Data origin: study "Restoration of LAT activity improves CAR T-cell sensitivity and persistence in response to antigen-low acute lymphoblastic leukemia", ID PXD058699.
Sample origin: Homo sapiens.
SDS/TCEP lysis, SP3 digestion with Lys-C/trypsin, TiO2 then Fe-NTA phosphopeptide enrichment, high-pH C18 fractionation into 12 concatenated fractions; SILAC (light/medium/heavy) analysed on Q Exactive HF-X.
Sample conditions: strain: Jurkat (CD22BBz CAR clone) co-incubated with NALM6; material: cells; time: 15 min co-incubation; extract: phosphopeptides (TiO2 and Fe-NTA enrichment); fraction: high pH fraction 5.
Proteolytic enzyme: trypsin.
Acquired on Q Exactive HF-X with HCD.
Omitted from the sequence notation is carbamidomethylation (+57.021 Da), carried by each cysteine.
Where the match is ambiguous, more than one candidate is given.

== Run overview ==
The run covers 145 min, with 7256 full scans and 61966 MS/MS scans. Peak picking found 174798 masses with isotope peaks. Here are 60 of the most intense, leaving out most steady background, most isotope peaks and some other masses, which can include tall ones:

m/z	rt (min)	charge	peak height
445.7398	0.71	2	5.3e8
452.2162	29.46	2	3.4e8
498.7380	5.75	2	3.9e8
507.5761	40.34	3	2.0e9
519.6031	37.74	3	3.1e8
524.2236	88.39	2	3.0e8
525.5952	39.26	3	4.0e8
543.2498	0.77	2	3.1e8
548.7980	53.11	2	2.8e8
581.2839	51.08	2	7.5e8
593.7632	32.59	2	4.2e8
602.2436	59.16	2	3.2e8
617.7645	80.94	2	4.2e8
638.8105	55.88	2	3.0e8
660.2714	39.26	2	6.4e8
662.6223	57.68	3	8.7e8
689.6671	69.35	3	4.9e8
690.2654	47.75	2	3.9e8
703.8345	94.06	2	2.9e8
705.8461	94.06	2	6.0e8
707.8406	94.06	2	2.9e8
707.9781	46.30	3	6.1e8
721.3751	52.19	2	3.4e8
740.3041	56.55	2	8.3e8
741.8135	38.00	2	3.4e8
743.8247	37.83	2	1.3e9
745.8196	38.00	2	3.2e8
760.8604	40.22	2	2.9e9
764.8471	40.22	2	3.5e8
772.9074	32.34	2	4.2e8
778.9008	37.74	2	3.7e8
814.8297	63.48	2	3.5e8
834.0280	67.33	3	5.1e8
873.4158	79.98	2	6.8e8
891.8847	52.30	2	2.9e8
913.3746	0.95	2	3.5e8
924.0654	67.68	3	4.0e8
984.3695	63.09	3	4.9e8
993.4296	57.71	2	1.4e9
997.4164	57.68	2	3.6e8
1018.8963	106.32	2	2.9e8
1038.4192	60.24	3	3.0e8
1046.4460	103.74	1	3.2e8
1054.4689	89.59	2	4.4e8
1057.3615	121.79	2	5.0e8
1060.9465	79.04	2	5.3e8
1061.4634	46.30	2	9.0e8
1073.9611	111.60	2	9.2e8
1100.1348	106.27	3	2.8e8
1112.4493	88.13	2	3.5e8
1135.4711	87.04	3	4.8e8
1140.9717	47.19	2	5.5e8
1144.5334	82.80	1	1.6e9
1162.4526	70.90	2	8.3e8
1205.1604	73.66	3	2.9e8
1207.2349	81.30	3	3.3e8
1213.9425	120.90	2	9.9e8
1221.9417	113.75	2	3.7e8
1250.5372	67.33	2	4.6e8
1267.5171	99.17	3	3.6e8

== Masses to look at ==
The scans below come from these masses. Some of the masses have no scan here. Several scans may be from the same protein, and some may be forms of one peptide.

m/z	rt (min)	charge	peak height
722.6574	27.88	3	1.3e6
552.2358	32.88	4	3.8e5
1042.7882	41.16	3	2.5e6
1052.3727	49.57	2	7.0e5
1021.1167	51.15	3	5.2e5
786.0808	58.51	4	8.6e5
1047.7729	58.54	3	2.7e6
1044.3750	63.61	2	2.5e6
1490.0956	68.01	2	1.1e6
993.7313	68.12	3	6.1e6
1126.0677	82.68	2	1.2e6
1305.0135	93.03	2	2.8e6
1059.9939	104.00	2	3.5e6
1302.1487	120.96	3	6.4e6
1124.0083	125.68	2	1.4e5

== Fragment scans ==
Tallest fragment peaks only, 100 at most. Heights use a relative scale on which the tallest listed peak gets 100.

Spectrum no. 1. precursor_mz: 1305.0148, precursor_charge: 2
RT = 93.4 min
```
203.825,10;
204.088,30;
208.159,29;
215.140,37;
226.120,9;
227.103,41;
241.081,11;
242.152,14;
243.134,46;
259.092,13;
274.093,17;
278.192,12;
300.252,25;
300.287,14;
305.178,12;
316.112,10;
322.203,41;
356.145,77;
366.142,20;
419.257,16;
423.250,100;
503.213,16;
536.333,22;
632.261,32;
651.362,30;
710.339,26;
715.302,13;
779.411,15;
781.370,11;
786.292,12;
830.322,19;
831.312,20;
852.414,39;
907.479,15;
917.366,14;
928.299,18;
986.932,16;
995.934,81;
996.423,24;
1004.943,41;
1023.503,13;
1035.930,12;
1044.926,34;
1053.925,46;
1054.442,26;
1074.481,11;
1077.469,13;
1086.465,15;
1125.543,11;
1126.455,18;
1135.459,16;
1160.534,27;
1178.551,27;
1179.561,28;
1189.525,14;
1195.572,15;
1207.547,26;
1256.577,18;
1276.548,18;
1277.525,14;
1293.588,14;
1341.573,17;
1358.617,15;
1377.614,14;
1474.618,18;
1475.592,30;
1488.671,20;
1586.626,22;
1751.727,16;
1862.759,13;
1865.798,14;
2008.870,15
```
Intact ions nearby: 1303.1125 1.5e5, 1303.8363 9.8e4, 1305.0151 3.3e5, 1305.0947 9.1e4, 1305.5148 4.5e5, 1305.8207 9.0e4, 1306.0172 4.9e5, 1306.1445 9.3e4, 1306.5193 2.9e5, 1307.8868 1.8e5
Potential peptides:
  ELYPEEFET[+79.9663]DSS[+79.9663]DQQDITNGK[+4.0251] (uncertain)
  ELYPEEFET[+79.9663]DS[+79.9663]SDQQDITNGK[+4.0251] (uncertain)
The peaks do not settle the modification site.
Interpreted peaks for the first candidate: 208.16 is y2, 215.14 is a2, 243.13 is b2, 305.18 is y3-NH3, 322.20 is y3, 356.15 is internal PEE, 423.25 is y4, 503.21 is internal PEEF, 536.33 is y5, 632.26 is internal PEEFE, 651.36 is y6, 907.48 is y8, 1178.55 is y11-H3PO4, 1179.56 is y11-H3PO4 iso1, 1293.59 is y12-H3PO4

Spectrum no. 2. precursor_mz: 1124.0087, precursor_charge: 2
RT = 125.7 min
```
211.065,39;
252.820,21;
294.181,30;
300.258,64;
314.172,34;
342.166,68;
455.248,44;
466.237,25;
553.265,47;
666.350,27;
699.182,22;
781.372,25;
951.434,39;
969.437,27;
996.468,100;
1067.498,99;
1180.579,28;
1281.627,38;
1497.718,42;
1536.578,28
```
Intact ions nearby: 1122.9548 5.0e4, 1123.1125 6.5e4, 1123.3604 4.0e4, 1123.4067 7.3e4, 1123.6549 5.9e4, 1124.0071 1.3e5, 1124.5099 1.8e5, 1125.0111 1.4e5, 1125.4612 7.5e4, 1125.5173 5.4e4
Potential peptides:
  [+42.0106]-ADILS[+79.9663]QSETLASQDLSGDFK (probable)
  [+42.0106]-ADILSQS[+79.9663]ETLASQDLSGDFK (outside chance)
The peaks do not settle the modification site.
Interpreted peaks for the first candidate: 294.18 is y2, 314.17 is a3, 342.17 is b3, 455.25 is b4, 466.24 is y4, 553.27 is y5, 666.35 is y6, 781.37 is y7, 969.44 is b9-H3PO4, 996.47 is y9, 1067.50 is y10, 1180.58 is y11, 1281.63 is y12, 1497.72 is y14

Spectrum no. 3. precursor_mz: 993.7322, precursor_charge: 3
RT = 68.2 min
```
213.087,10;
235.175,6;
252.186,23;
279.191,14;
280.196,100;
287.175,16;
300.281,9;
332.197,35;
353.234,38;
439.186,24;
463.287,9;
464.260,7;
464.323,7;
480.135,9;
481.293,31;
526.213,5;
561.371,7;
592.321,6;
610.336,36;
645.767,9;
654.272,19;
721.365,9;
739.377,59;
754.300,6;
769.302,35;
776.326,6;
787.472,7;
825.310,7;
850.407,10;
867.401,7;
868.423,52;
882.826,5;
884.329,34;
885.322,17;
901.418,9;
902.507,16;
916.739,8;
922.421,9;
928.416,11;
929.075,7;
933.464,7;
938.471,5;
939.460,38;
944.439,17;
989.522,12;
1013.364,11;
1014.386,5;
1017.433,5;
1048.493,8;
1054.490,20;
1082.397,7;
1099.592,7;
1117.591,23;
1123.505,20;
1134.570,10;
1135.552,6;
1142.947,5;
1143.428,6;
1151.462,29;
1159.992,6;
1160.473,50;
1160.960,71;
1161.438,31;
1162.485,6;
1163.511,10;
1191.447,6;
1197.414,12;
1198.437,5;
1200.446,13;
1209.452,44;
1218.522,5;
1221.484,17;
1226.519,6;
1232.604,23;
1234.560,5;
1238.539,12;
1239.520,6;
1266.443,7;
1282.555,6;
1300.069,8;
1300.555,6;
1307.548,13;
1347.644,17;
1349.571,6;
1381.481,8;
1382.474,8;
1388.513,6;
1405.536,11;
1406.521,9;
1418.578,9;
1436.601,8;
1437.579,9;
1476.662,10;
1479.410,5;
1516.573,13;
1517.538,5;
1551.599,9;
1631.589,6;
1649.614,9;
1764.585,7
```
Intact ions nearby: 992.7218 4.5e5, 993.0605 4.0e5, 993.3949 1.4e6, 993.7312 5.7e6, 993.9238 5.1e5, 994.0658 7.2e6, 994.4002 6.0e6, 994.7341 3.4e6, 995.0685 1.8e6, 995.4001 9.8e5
Potential peptides:
  ALFK[+4.0251]PPEDSQDDES[+79.9663]DS[+79.9663]DAEEEQTTK[+4.0251] (secure)
Interpreted peaks: 252.19 is y2, 280.20 is internal FK[+4.0251], 332.20 is b3, 353.23 is y3, 439.19 is internal PPED, 463.29 is y4-H2O, 464.26 is y4-NH3, 464.32 is b4, 481.29 is y4, 526.21 is internal PPEDS, 561.37 is b5, 592.32 is y5-H2O, 610.34 is y5, 654.27 is internal PPEDSQ, 721.37 is y6-H2O, 739.38 is y6, 787.47 is b7, 825.31 is y14-H3PO4++, 850.41 is y7-H2O, 868.42 is y7, 882.83 is y15-H3PO4++, 902.51 is b8, 922.42 is y8-NH3, 939.46 is y8, 989.52 is b9, 1054.49 is y9, 1117.59 is b10, 1123.51 is y10-H3PO4, 1209.45 is y21-H3PO4++, 1221.48 is y10, 1232.60 is b11, 1238.54 is y11-H3PO4, 1347.64 is b12, 1405.54 is y12-H3PO4, 1406.52 is b24-NH3++, 1476.66 is b13, 1649.61 is y14-H3PO4

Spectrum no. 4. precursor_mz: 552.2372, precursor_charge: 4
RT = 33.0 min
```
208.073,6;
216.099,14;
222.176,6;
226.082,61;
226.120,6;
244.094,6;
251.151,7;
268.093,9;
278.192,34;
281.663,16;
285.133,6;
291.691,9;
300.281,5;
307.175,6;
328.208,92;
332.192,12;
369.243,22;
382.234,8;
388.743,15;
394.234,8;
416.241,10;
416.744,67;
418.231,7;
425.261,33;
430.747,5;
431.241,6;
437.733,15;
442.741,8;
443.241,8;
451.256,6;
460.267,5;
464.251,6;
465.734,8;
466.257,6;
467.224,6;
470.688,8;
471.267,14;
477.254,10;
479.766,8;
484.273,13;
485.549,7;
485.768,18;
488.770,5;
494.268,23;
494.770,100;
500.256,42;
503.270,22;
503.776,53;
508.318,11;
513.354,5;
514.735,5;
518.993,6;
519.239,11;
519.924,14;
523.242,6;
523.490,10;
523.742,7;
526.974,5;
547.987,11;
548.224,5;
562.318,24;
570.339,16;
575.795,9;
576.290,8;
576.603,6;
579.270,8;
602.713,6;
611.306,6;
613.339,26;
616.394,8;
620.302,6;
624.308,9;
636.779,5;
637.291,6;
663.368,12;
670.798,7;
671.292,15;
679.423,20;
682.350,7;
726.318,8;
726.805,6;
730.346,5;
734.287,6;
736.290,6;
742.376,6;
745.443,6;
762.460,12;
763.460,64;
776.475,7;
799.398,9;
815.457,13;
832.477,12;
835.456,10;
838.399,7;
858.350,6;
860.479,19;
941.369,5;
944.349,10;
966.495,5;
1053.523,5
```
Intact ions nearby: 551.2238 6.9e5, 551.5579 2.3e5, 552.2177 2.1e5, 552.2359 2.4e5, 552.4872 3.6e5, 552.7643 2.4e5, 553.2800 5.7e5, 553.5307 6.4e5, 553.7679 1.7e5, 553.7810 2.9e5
Potential peptides:
  ENHGQADHS[+79.9663]PSMTATHFPR[+6.0201] (secure)
Interpreted peaks: 216.10 is a2, 226.08 is b2-H2O, 244.09 is b2, 278.19 is y2, 281.66 is y4++, 332.19 is y5++, 418.23 is y7++, 425.26 is y3, 485.55 is y12+++, 547.99 is precursor-NH3++++, 548.22 is b5-H2O, 562.32 is y4, 575.80 is y10++, 663.37 is y5, 734.29 is b7-H2O, 835.46 is y7, 966.50 is y8, 1053.52 is y9

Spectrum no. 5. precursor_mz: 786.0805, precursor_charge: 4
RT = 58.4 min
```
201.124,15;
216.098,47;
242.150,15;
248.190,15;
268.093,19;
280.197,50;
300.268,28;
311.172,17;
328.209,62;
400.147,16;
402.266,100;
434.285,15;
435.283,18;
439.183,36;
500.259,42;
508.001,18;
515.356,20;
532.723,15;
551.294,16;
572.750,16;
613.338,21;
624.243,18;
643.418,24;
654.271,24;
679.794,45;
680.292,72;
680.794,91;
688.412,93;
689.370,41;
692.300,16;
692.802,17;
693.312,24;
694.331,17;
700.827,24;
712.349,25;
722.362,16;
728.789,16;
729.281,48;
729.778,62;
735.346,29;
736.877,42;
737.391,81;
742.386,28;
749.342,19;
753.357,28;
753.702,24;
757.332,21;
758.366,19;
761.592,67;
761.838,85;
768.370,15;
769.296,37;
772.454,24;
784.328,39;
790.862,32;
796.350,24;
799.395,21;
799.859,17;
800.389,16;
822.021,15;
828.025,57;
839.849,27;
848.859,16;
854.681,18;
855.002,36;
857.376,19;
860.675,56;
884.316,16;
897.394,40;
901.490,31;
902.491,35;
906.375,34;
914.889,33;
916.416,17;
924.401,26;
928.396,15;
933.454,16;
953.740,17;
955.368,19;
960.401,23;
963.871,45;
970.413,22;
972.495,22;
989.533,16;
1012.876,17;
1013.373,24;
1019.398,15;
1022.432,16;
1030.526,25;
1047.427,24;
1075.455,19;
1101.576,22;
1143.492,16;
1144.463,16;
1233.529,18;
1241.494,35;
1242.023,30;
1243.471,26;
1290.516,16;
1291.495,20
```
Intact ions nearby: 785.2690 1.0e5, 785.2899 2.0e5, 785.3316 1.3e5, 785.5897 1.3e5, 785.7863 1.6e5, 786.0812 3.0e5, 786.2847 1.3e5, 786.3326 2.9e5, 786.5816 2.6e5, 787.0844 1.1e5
Relative to scan 3, the neutral mass is about 162.12 Da heavier. The peaks in common include that scan's b8 and b9. Moved by the same mass: scan 3's y3 to 515.36 (y4 here), y4 to 643.42 (y5 here), y5 to 772.45 (y6 here), y6 to 901.49 (y7 here), y7 to 1030.53 (y8 here).
Potential peptides:
  ALFK[+4.0251]PPEDSQDDES[+79.9663]DS[+79.9663]DAEEEQTTK[+4.0251]R[+6.0201] (secure)
Interpreted peaks: 515.36 is y4, 551.29 is y9++, 643.42 is y5, 692.30 is y11++, 692.80 is y11++ iso1, 700.83 is y12-H3PO4++, 761.59 is precursor-H3PO4++++, 761.84 is precursor-H3PO4++++ iso1, 772.45 is y6, 784.33 is y13-H3PO4++, 848.86 is y14-H3PO4++, 901.49 is y7, 902.49 is b8, 906.38 is y15-H3PO4++, 955.37 is y15++, 963.87 is y16-H3PO4++, 972.50 is b9-NH3, 989.53 is b9, 1012.88 is y16++, 1013.37 is y16++ iso1, 1030.53 is y8, 1101.58 is y9, 1290.52 is y22-H3PO4++

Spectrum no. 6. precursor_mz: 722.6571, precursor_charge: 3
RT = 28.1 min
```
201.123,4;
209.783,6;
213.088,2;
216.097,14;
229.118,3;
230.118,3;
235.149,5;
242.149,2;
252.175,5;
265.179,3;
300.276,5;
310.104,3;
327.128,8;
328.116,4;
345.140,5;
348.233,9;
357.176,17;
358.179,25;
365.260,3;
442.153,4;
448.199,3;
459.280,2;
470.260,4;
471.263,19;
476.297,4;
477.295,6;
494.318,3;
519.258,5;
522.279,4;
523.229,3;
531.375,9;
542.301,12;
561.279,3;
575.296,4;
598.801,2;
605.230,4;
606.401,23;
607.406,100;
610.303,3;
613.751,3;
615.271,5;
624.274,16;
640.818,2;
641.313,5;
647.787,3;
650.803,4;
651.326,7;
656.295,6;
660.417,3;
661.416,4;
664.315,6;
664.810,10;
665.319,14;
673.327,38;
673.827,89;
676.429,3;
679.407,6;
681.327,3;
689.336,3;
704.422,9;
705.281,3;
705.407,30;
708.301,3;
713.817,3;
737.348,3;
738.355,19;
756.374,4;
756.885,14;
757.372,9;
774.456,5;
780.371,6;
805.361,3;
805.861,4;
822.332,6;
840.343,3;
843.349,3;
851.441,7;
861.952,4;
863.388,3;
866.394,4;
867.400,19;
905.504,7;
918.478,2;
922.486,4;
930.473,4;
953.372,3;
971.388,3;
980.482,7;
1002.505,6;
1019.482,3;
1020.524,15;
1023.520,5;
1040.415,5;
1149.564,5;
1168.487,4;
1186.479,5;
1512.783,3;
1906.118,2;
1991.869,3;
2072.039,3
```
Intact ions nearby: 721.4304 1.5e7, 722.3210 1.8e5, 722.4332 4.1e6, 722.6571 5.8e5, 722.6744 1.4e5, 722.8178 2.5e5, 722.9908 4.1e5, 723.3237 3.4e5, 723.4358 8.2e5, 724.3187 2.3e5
Potential peptides:
  ETQTHENMSQLSEEEQNK[+4.0251] (probable)
Interpreted peaks: 213.09 is b2-H2O, 265.18 is y2, 522.28 is y4, 651.33 is y5, 708.30 is b6-H2O, 780.37 is y6, 822.33 is b7-H2O, 840.34 is b7, 867.40 is y7, 953.37 is b8-H2O, 971.39 is b8, 980.48 is y8, 1040.42 is b9-H2O, 1168.49 is b10-H2O, 1186.48 is b10

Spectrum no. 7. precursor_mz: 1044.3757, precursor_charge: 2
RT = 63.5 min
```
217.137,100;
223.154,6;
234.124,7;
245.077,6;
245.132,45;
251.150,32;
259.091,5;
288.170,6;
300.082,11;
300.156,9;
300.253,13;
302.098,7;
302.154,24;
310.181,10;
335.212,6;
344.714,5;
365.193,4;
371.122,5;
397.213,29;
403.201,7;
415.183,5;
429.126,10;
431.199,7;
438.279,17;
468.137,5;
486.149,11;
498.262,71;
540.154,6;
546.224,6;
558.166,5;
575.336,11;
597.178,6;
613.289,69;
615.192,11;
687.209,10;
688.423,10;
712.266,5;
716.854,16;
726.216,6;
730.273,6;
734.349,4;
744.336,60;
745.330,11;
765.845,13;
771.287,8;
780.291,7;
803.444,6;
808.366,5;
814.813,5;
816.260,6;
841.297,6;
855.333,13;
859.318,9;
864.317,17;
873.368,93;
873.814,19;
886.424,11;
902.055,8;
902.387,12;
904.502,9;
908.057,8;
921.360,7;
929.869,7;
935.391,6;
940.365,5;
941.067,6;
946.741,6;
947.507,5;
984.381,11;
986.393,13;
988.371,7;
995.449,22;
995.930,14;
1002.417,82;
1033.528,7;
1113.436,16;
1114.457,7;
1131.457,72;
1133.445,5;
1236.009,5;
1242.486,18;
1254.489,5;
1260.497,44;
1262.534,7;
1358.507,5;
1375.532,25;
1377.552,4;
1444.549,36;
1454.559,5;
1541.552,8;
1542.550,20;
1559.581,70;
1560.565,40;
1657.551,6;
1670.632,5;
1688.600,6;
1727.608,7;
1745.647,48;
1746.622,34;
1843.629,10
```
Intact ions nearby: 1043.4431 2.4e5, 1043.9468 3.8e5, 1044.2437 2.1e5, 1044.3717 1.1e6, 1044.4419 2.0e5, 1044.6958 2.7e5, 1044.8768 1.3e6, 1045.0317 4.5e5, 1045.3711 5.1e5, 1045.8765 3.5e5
Potential peptides:
  MLGEDS[+79.9663]DEEEEMDTSER[+6.0201] (secure)
Interpreted peaks: 217.14 is a2, 245.08 is internal ED, 245.13 is b2, 259.09 is internal EE, 300.16 is internal LGE, 302.10 is internal GED, 302.15 is b3, 310.18 is y2, 397.21 is y3, 403.20 is a4, 415.18 is internal LGED, 431.20 is b4, 498.26 is y4, 546.22 is b5, 613.29 is y5, 730.27 is b7-H3PO4, 744.34 is y6, 780.29 is y13-H3PO4++, 859.32 is b8-H3PO4, 873.37 is y7, 929.87 is y16-H3PO4++, 988.37 is b9-H3PO4, 1002.42 is y8, 1113.44 is y9-H2O, 1131.46 is y9, 1242.49 is y10-H2O, 1260.50 is y10, 1358.51 is y11-NH3, 1375.53 is y11, 1444.55 is y12-H3PO4, 1542.55 is y12, 1559.58 is y13-H3PO4, 1657.55 is y13, 1688.60 is y14-H3PO4, 1745.65 is y15-H3PO4, 1843.63 is y15

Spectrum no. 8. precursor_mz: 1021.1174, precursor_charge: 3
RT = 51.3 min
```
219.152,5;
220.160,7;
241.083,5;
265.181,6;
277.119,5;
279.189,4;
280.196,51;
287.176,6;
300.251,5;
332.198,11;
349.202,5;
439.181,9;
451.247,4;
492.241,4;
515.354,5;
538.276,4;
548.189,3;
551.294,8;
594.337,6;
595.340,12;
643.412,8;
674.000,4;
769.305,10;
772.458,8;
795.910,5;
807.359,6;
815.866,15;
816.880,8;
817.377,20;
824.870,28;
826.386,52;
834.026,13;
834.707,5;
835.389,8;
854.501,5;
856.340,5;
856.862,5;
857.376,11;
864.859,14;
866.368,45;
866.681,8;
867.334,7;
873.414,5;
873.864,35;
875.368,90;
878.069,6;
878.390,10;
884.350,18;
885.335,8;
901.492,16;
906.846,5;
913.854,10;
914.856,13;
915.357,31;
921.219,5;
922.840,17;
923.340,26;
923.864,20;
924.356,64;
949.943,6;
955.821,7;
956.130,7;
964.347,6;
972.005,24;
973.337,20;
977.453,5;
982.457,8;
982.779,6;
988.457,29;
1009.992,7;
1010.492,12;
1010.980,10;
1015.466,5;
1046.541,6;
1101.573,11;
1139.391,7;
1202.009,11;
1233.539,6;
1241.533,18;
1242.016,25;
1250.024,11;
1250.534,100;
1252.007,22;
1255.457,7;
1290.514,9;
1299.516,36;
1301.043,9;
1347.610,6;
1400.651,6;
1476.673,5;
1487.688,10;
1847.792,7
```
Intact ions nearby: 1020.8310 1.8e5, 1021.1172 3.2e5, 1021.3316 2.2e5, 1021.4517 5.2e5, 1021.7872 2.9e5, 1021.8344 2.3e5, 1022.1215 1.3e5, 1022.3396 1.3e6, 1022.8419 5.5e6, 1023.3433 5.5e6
Relative to scan 5, this peptide measures about 79.96 Da lighter. The peaks in common include scan 5's y4, y5, y6, y7, y9 and y9++.
Potential peptides:
  ALFK[+4.0251]PPEDSQDDESDS[+79.9663]DAEEEQTTK[+4.0251]R[+6.0201] (favoured)
  ALFK[+4.0251]PPEDSQDDES[+79.9663]DSDAEEEQTTK[+4.0251]R[+6.0201] (outside chance)
The peaks do not settle the modification site.
Interpreted peaks for the first candidate: 332.20 is b3, 439.18 is internal PPED, 451.25 is y7++, 515.35 is y4, 551.29 is y9++, 643.41 is y5, 772.46 is y6, 866.37 is y15-H3PO4++, 901.49 is y7, 906.85 is y15-NH3++, 914.86 is b16-NH3++, 915.36 is y15++, 988.46 is precursor-H3PO4+++, 1101.57 is y9, 1202.01 is y21-H3PO4++, 1250.53 is y22-H3PO4++, 1290.51 is y22-H2O++, 1299.52 is y22++, 1347.61 is b12, 1400.65 is y12-H3PO4, 1476.67 is b13, 1487.69 is y13-H3PO4

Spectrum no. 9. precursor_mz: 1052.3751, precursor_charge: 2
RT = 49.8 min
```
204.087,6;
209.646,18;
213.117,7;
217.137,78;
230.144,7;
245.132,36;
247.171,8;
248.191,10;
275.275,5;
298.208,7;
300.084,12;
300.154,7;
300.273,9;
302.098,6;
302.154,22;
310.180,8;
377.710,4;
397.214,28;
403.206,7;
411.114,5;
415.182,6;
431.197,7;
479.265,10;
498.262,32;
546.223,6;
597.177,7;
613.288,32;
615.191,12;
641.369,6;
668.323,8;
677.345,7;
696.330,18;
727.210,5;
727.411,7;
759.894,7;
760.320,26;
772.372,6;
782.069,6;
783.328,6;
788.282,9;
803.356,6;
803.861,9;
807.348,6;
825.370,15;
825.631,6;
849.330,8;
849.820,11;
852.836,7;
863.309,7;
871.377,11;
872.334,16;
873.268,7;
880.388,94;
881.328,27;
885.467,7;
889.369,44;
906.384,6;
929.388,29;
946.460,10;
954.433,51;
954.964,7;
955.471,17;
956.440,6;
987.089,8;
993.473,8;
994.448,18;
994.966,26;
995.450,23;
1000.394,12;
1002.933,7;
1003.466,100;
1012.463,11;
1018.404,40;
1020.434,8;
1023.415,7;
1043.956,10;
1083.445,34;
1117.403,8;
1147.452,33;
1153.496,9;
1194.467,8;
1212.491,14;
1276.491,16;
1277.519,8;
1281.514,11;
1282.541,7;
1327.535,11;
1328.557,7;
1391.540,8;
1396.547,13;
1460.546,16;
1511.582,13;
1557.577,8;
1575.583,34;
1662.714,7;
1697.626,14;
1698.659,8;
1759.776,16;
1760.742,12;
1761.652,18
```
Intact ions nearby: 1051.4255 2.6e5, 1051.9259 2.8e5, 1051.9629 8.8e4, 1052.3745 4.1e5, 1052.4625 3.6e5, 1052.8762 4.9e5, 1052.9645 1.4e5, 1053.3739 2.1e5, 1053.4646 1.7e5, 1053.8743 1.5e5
Compared with scan 7, this peptide measures about 16.00 Da heavier. Recurring here: scan 7's b2, b3, b4, b5, y2, y3, y4 and y5. Moved by the same mass: scan 7's y6 to 760.32, y7 to 889.37, y8 to 1018.40, y9 to 1147.45, y10 to 1276.49.
Potential peptides:
  MLGEDS[+79.9663]DEEEEM[+15.9949]DTSER[+6.0201] (secure)
Interpreted peaks: 217.14 is a2, 245.13 is b2, 300.15 is internal LGE, 302.10 is internal GED, 302.15 is b3, 310.18 is y2, 397.21 is y3, 415.18 is internal LGED, 431.20 is b4, 498.26 is y4, 546.22 is b5, 613.29 is y5, 696.33 is y6-CH4SO, 760.32 is y6, 788.28 is y13-H3PO4++, 825.37 is y7-CH4SO, 872.33 is y7-NH3, 881.33 is y15-H3PO4++, 889.37 is y7, 1000.39 is y8-H2O, 1018.40 is y8, 1117.40 is b10-H3PO4, 1147.45 is y9, 1212.49 is y10-CH4SO, 1276.49 is y10, 1391.54 is y11, 1460.55 is y12-H3PO4, 1575.58 is y13-H3PO4, 1761.65 is y15-H3PO4

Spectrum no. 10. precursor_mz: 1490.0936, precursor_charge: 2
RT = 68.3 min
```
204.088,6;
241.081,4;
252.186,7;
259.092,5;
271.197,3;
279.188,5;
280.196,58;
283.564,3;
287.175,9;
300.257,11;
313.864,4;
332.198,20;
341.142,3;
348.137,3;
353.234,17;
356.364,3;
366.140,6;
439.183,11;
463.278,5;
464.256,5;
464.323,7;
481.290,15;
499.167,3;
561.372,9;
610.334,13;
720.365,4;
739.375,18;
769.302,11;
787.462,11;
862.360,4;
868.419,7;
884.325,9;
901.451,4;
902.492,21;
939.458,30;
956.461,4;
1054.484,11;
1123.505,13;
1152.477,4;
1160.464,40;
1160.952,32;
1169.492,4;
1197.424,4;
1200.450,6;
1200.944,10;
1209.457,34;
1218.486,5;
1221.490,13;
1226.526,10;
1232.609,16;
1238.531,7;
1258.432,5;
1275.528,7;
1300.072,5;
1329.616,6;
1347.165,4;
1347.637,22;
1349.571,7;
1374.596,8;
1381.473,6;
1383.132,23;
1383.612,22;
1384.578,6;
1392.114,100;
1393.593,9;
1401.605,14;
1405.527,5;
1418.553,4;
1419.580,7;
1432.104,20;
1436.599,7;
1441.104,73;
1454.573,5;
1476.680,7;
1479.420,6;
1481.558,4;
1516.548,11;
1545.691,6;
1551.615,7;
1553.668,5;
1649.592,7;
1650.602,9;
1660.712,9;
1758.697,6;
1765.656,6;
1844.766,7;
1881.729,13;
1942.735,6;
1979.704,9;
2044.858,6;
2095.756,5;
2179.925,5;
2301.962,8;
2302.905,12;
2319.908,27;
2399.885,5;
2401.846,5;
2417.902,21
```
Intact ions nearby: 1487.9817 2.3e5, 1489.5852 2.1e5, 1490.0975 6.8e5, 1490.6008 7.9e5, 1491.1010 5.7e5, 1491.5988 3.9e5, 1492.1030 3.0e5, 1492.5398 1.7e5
The same neutral mass as scan 3, at another charge and at about the same time. Recurring here: scan 3's y3, y4, y5, y6, y7, y8, y9 and y10.
Potential peptides:
  ALFK[+4.0251]PPEDSQDDES[+79.9663]DS[+79.9663]DAEEEQTTK[+4.0251] (secure)
Interpreted peaks: 241.08 is internal EE-H2O, 252.19 is y2, 259.09 is internal EE, 280.20 is internal FK[+4.0251], 332.20 is b3, 353.23 is y3, 439.18 is internal PPED, 463.28 is y4-H2O, 481.29 is y4, 561.37 is b5, 610.33 is y5, 739.38 is y6, 787.46 is b7, 868.42 is y7, 902.49 is b8, 939.46 is y8, 1054.48 is y9, 1123.51 is y10-H3PO4, 1209.46 is y21-H3PO4++, 1221.49 is y10, 1232.61 is b11, 1238.53 is y11-H3PO4, 1258.43 is y21++, 1329.62 is b12-H2O, 1347.64 is b12, 1405.53 is y12-H3PO4, 1441.10 is precursor-H3PO4++, 1454.57 is y24++, 1476.68 is b13, 1545.69 is b14-H3PO4, 1649.59 is y14-H3PO4, 1650.60 is y14-H3PO4 iso1, 1660.71 is b15-H3PO4, 1758.70 is b15, 1942.74 is b17-H3PO4, 1979.70 is y17-H3PO4, 2417.90 is y21-H3PO4

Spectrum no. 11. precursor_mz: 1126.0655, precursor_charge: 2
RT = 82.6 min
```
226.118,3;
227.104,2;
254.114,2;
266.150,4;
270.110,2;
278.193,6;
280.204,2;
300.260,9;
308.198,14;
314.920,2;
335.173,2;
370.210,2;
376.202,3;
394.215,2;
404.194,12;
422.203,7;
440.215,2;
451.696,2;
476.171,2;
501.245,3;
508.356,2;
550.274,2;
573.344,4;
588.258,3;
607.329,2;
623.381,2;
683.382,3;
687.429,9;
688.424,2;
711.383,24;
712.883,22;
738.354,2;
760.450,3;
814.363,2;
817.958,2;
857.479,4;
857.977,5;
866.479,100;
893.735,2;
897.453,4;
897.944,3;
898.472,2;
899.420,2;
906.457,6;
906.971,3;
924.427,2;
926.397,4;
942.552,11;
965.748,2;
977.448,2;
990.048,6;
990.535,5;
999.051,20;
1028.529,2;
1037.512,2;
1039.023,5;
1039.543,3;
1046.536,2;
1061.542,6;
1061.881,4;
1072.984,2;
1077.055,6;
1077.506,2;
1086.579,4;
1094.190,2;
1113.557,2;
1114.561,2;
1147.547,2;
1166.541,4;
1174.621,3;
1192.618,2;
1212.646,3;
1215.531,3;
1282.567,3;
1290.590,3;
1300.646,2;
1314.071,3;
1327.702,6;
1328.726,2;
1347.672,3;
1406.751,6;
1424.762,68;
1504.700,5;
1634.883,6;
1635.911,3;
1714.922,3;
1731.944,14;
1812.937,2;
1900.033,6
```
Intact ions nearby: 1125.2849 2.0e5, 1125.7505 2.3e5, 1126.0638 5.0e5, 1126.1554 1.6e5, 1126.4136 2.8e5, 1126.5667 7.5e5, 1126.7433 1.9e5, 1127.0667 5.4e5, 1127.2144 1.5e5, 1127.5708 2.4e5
Potential peptides:
  S[+79.9663]SPPAPPLPPGSGSPGTPQALPR[+6.0201] (uncertain)
  SS[+79.9663]PPAPPLPPGSGSPGTPQALPR[+6.0201] (uncertain)
The peaks do not settle the modification site.
Interpreted peaks for the first candidate: 226.12 is internal PQ, 254.11 is b3-H3PO4, 266.15 is internal PPA, 278.19 is y2, 308.20 is internal PPL, 422.20 is b5-H3PO4, 573.34 is y5-NH3, 607.33 is y13-NH3++, 687.43 is y6, 712.88 is y15++, 817.96 is y17++, 857.48 is y18-H2O++, 857.98 is y18-NH3++, 866.48 is y18++, 924.43 is b9, 942.55 is y9, 990.05 is y21-H2O++, 990.54 is y21-NH3++, 999.05 is y21++, 1077.06 is precursor-H3PO4++, 1086.58 is y11, 1212.65 is y13-H2O, 1327.70 is y14, 1406.75 is y15-H2O, 1424.76 is y15, 1634.88 is y17, 1714.92 is y18-NH3, 1731.94 is y18, 1900.03 is y20

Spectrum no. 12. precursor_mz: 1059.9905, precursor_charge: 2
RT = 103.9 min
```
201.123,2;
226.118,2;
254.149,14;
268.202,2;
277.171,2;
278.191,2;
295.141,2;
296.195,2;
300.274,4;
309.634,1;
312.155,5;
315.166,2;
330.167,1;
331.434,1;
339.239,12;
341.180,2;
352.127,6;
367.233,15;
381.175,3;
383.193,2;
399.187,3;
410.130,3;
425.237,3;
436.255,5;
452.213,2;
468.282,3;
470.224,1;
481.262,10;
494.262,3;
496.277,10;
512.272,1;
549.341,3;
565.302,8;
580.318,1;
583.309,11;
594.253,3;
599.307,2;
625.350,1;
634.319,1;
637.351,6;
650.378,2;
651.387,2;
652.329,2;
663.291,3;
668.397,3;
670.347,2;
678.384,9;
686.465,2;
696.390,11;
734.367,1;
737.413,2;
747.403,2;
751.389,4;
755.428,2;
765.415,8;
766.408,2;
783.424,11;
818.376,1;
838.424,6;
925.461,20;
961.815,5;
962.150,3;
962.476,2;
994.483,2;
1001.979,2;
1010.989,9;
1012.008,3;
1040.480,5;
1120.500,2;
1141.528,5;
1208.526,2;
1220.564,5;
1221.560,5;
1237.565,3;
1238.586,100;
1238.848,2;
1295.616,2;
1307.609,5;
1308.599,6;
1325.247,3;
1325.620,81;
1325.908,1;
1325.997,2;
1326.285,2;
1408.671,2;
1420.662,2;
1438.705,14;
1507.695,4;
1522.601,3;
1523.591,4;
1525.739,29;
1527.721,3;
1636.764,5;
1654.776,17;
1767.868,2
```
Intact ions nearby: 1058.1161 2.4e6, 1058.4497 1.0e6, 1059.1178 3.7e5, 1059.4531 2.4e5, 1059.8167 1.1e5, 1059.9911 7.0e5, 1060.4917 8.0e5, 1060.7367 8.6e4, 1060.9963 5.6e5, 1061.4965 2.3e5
Potential peptides:
  ALS[+79.9663]IESLSPTDSSNGVNWR[+6.0201] (secure)
Interpreted peaks: 201.12 is internal SL, 254.15 is b3-H3PO4, 312.16 is internal IES-H2O, 330.17 is internal IES, 352.13 is b3, 367.23 is b4-H3PO4, 410.13 is internal S[+79.9663]IE, 481.26 is y3, 496.28 is b5-H3PO4, 583.31 is b6-H3PO4, 594.25 is b5, 637.35 is y5, 696.39 is b7-H3PO4, 734.37 is y6-NH3, 751.39 is y6, 783.42 is b8-H3PO4, 838.42 is y7, 925.46 is y8, 1040.48 is y9, 1141.53 is y10, 1220.56 is y11-H2O, 1221.56 is y11-NH3, 1238.59 is y11, 1307.61 is y12-H2O, 1308.60 is y12-NH3, 1325.62 is y12, 1438.71 is y13, 1525.74 is y14, 1636.76 is y15-H2O, 1654.78 is y15, 1767.87 is y16

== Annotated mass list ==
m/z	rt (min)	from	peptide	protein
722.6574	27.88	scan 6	ETQTHENMSQLSEEEQNK[+4.0251]	SLC4A1AP
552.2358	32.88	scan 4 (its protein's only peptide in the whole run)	ENHGQADHS[+79.9663]PSMTATHFPR[+6.0201]	SH3BP1 (or a close relative) (rests on one peptide)
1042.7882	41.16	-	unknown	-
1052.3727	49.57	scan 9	MLGEDS[+79.9663]DEEEEM[+15.9949]DTSER[+6.0201]	SLC4A1AP
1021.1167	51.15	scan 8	ALFK[+4.0251]PPEDSQDDESDS[+79.9663]DAEEEQTTK[+4.0251]R[+6.0201] (site uncertain)	THOC5
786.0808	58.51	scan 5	ALFK[+4.0251]PPEDSQDDES[+79.9663]DS[+79.9663]DAEEEQTTK[+4.0251]R[+6.0201]	THOC5
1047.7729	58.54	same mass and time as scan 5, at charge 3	ALFK[+4.0251]PPEDSQDDES[+79.9663]DS[+79.9663]DAEEEQTTK[+4.0251]R[+6.0201]	THOC5
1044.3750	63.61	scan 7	MLGEDS[+79.9663]DEEEEMDTSER[+6.0201]	SLC4A1AP
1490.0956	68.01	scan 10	ALFK[+4.0251]PPEDSQDDES[+79.9663]DS[+79.9663]DAEEEQTTK[+4.0251]	THOC5
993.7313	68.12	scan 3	ALFK[+4.0251]PPEDSQDDES[+79.9663]DS[+79.9663]DAEEEQTTK[+4.0251]	THOC5
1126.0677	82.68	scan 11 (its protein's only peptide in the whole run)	S[+79.9663]SPPAPPLPPGSGSPGTPQALPR[+6.0201] (site uncertain)	SH3BP1 (rests on one peptide)
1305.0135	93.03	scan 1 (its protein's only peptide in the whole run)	ELYPEEFET[+79.9663]DSS[+79.9663]DQQDITNGK[+4.0251] (site uncertain)	NKAPD1 (rests on one peptide)
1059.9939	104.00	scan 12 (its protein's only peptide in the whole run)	ALS[+79.9663]IESLSPTDSSNGVNWR[+6.0201]	STARD13 (rests on one peptide)
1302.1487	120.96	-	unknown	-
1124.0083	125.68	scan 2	[+42.0106]-ADILS[+79.9663]QSETLASQDLSGDFK (site uncertain)	SLC4A1AP

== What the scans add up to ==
- Scans 2, 6, 7 and 9: 3 peptides of Kanadaptin (SLC4A1AP, Q9BWU0). These scans cover residues 2-21, 253-269 and 647-664 of its 742 residues.
- Scans 3, 5, 8 and 10: 2 peptides of THO complex subunit 5 (THOC5, Q13769). These scans cover residues 299-324 of its 683 residues.
- Scans 4 and 11: 2 peptides of SH3 domain-binding protein 1 (SH3BP1, Q9Y3L3). These scans cover residues 254-272 and 585-607 of its 701 residues. 1 of the peptides could also come from a close relative.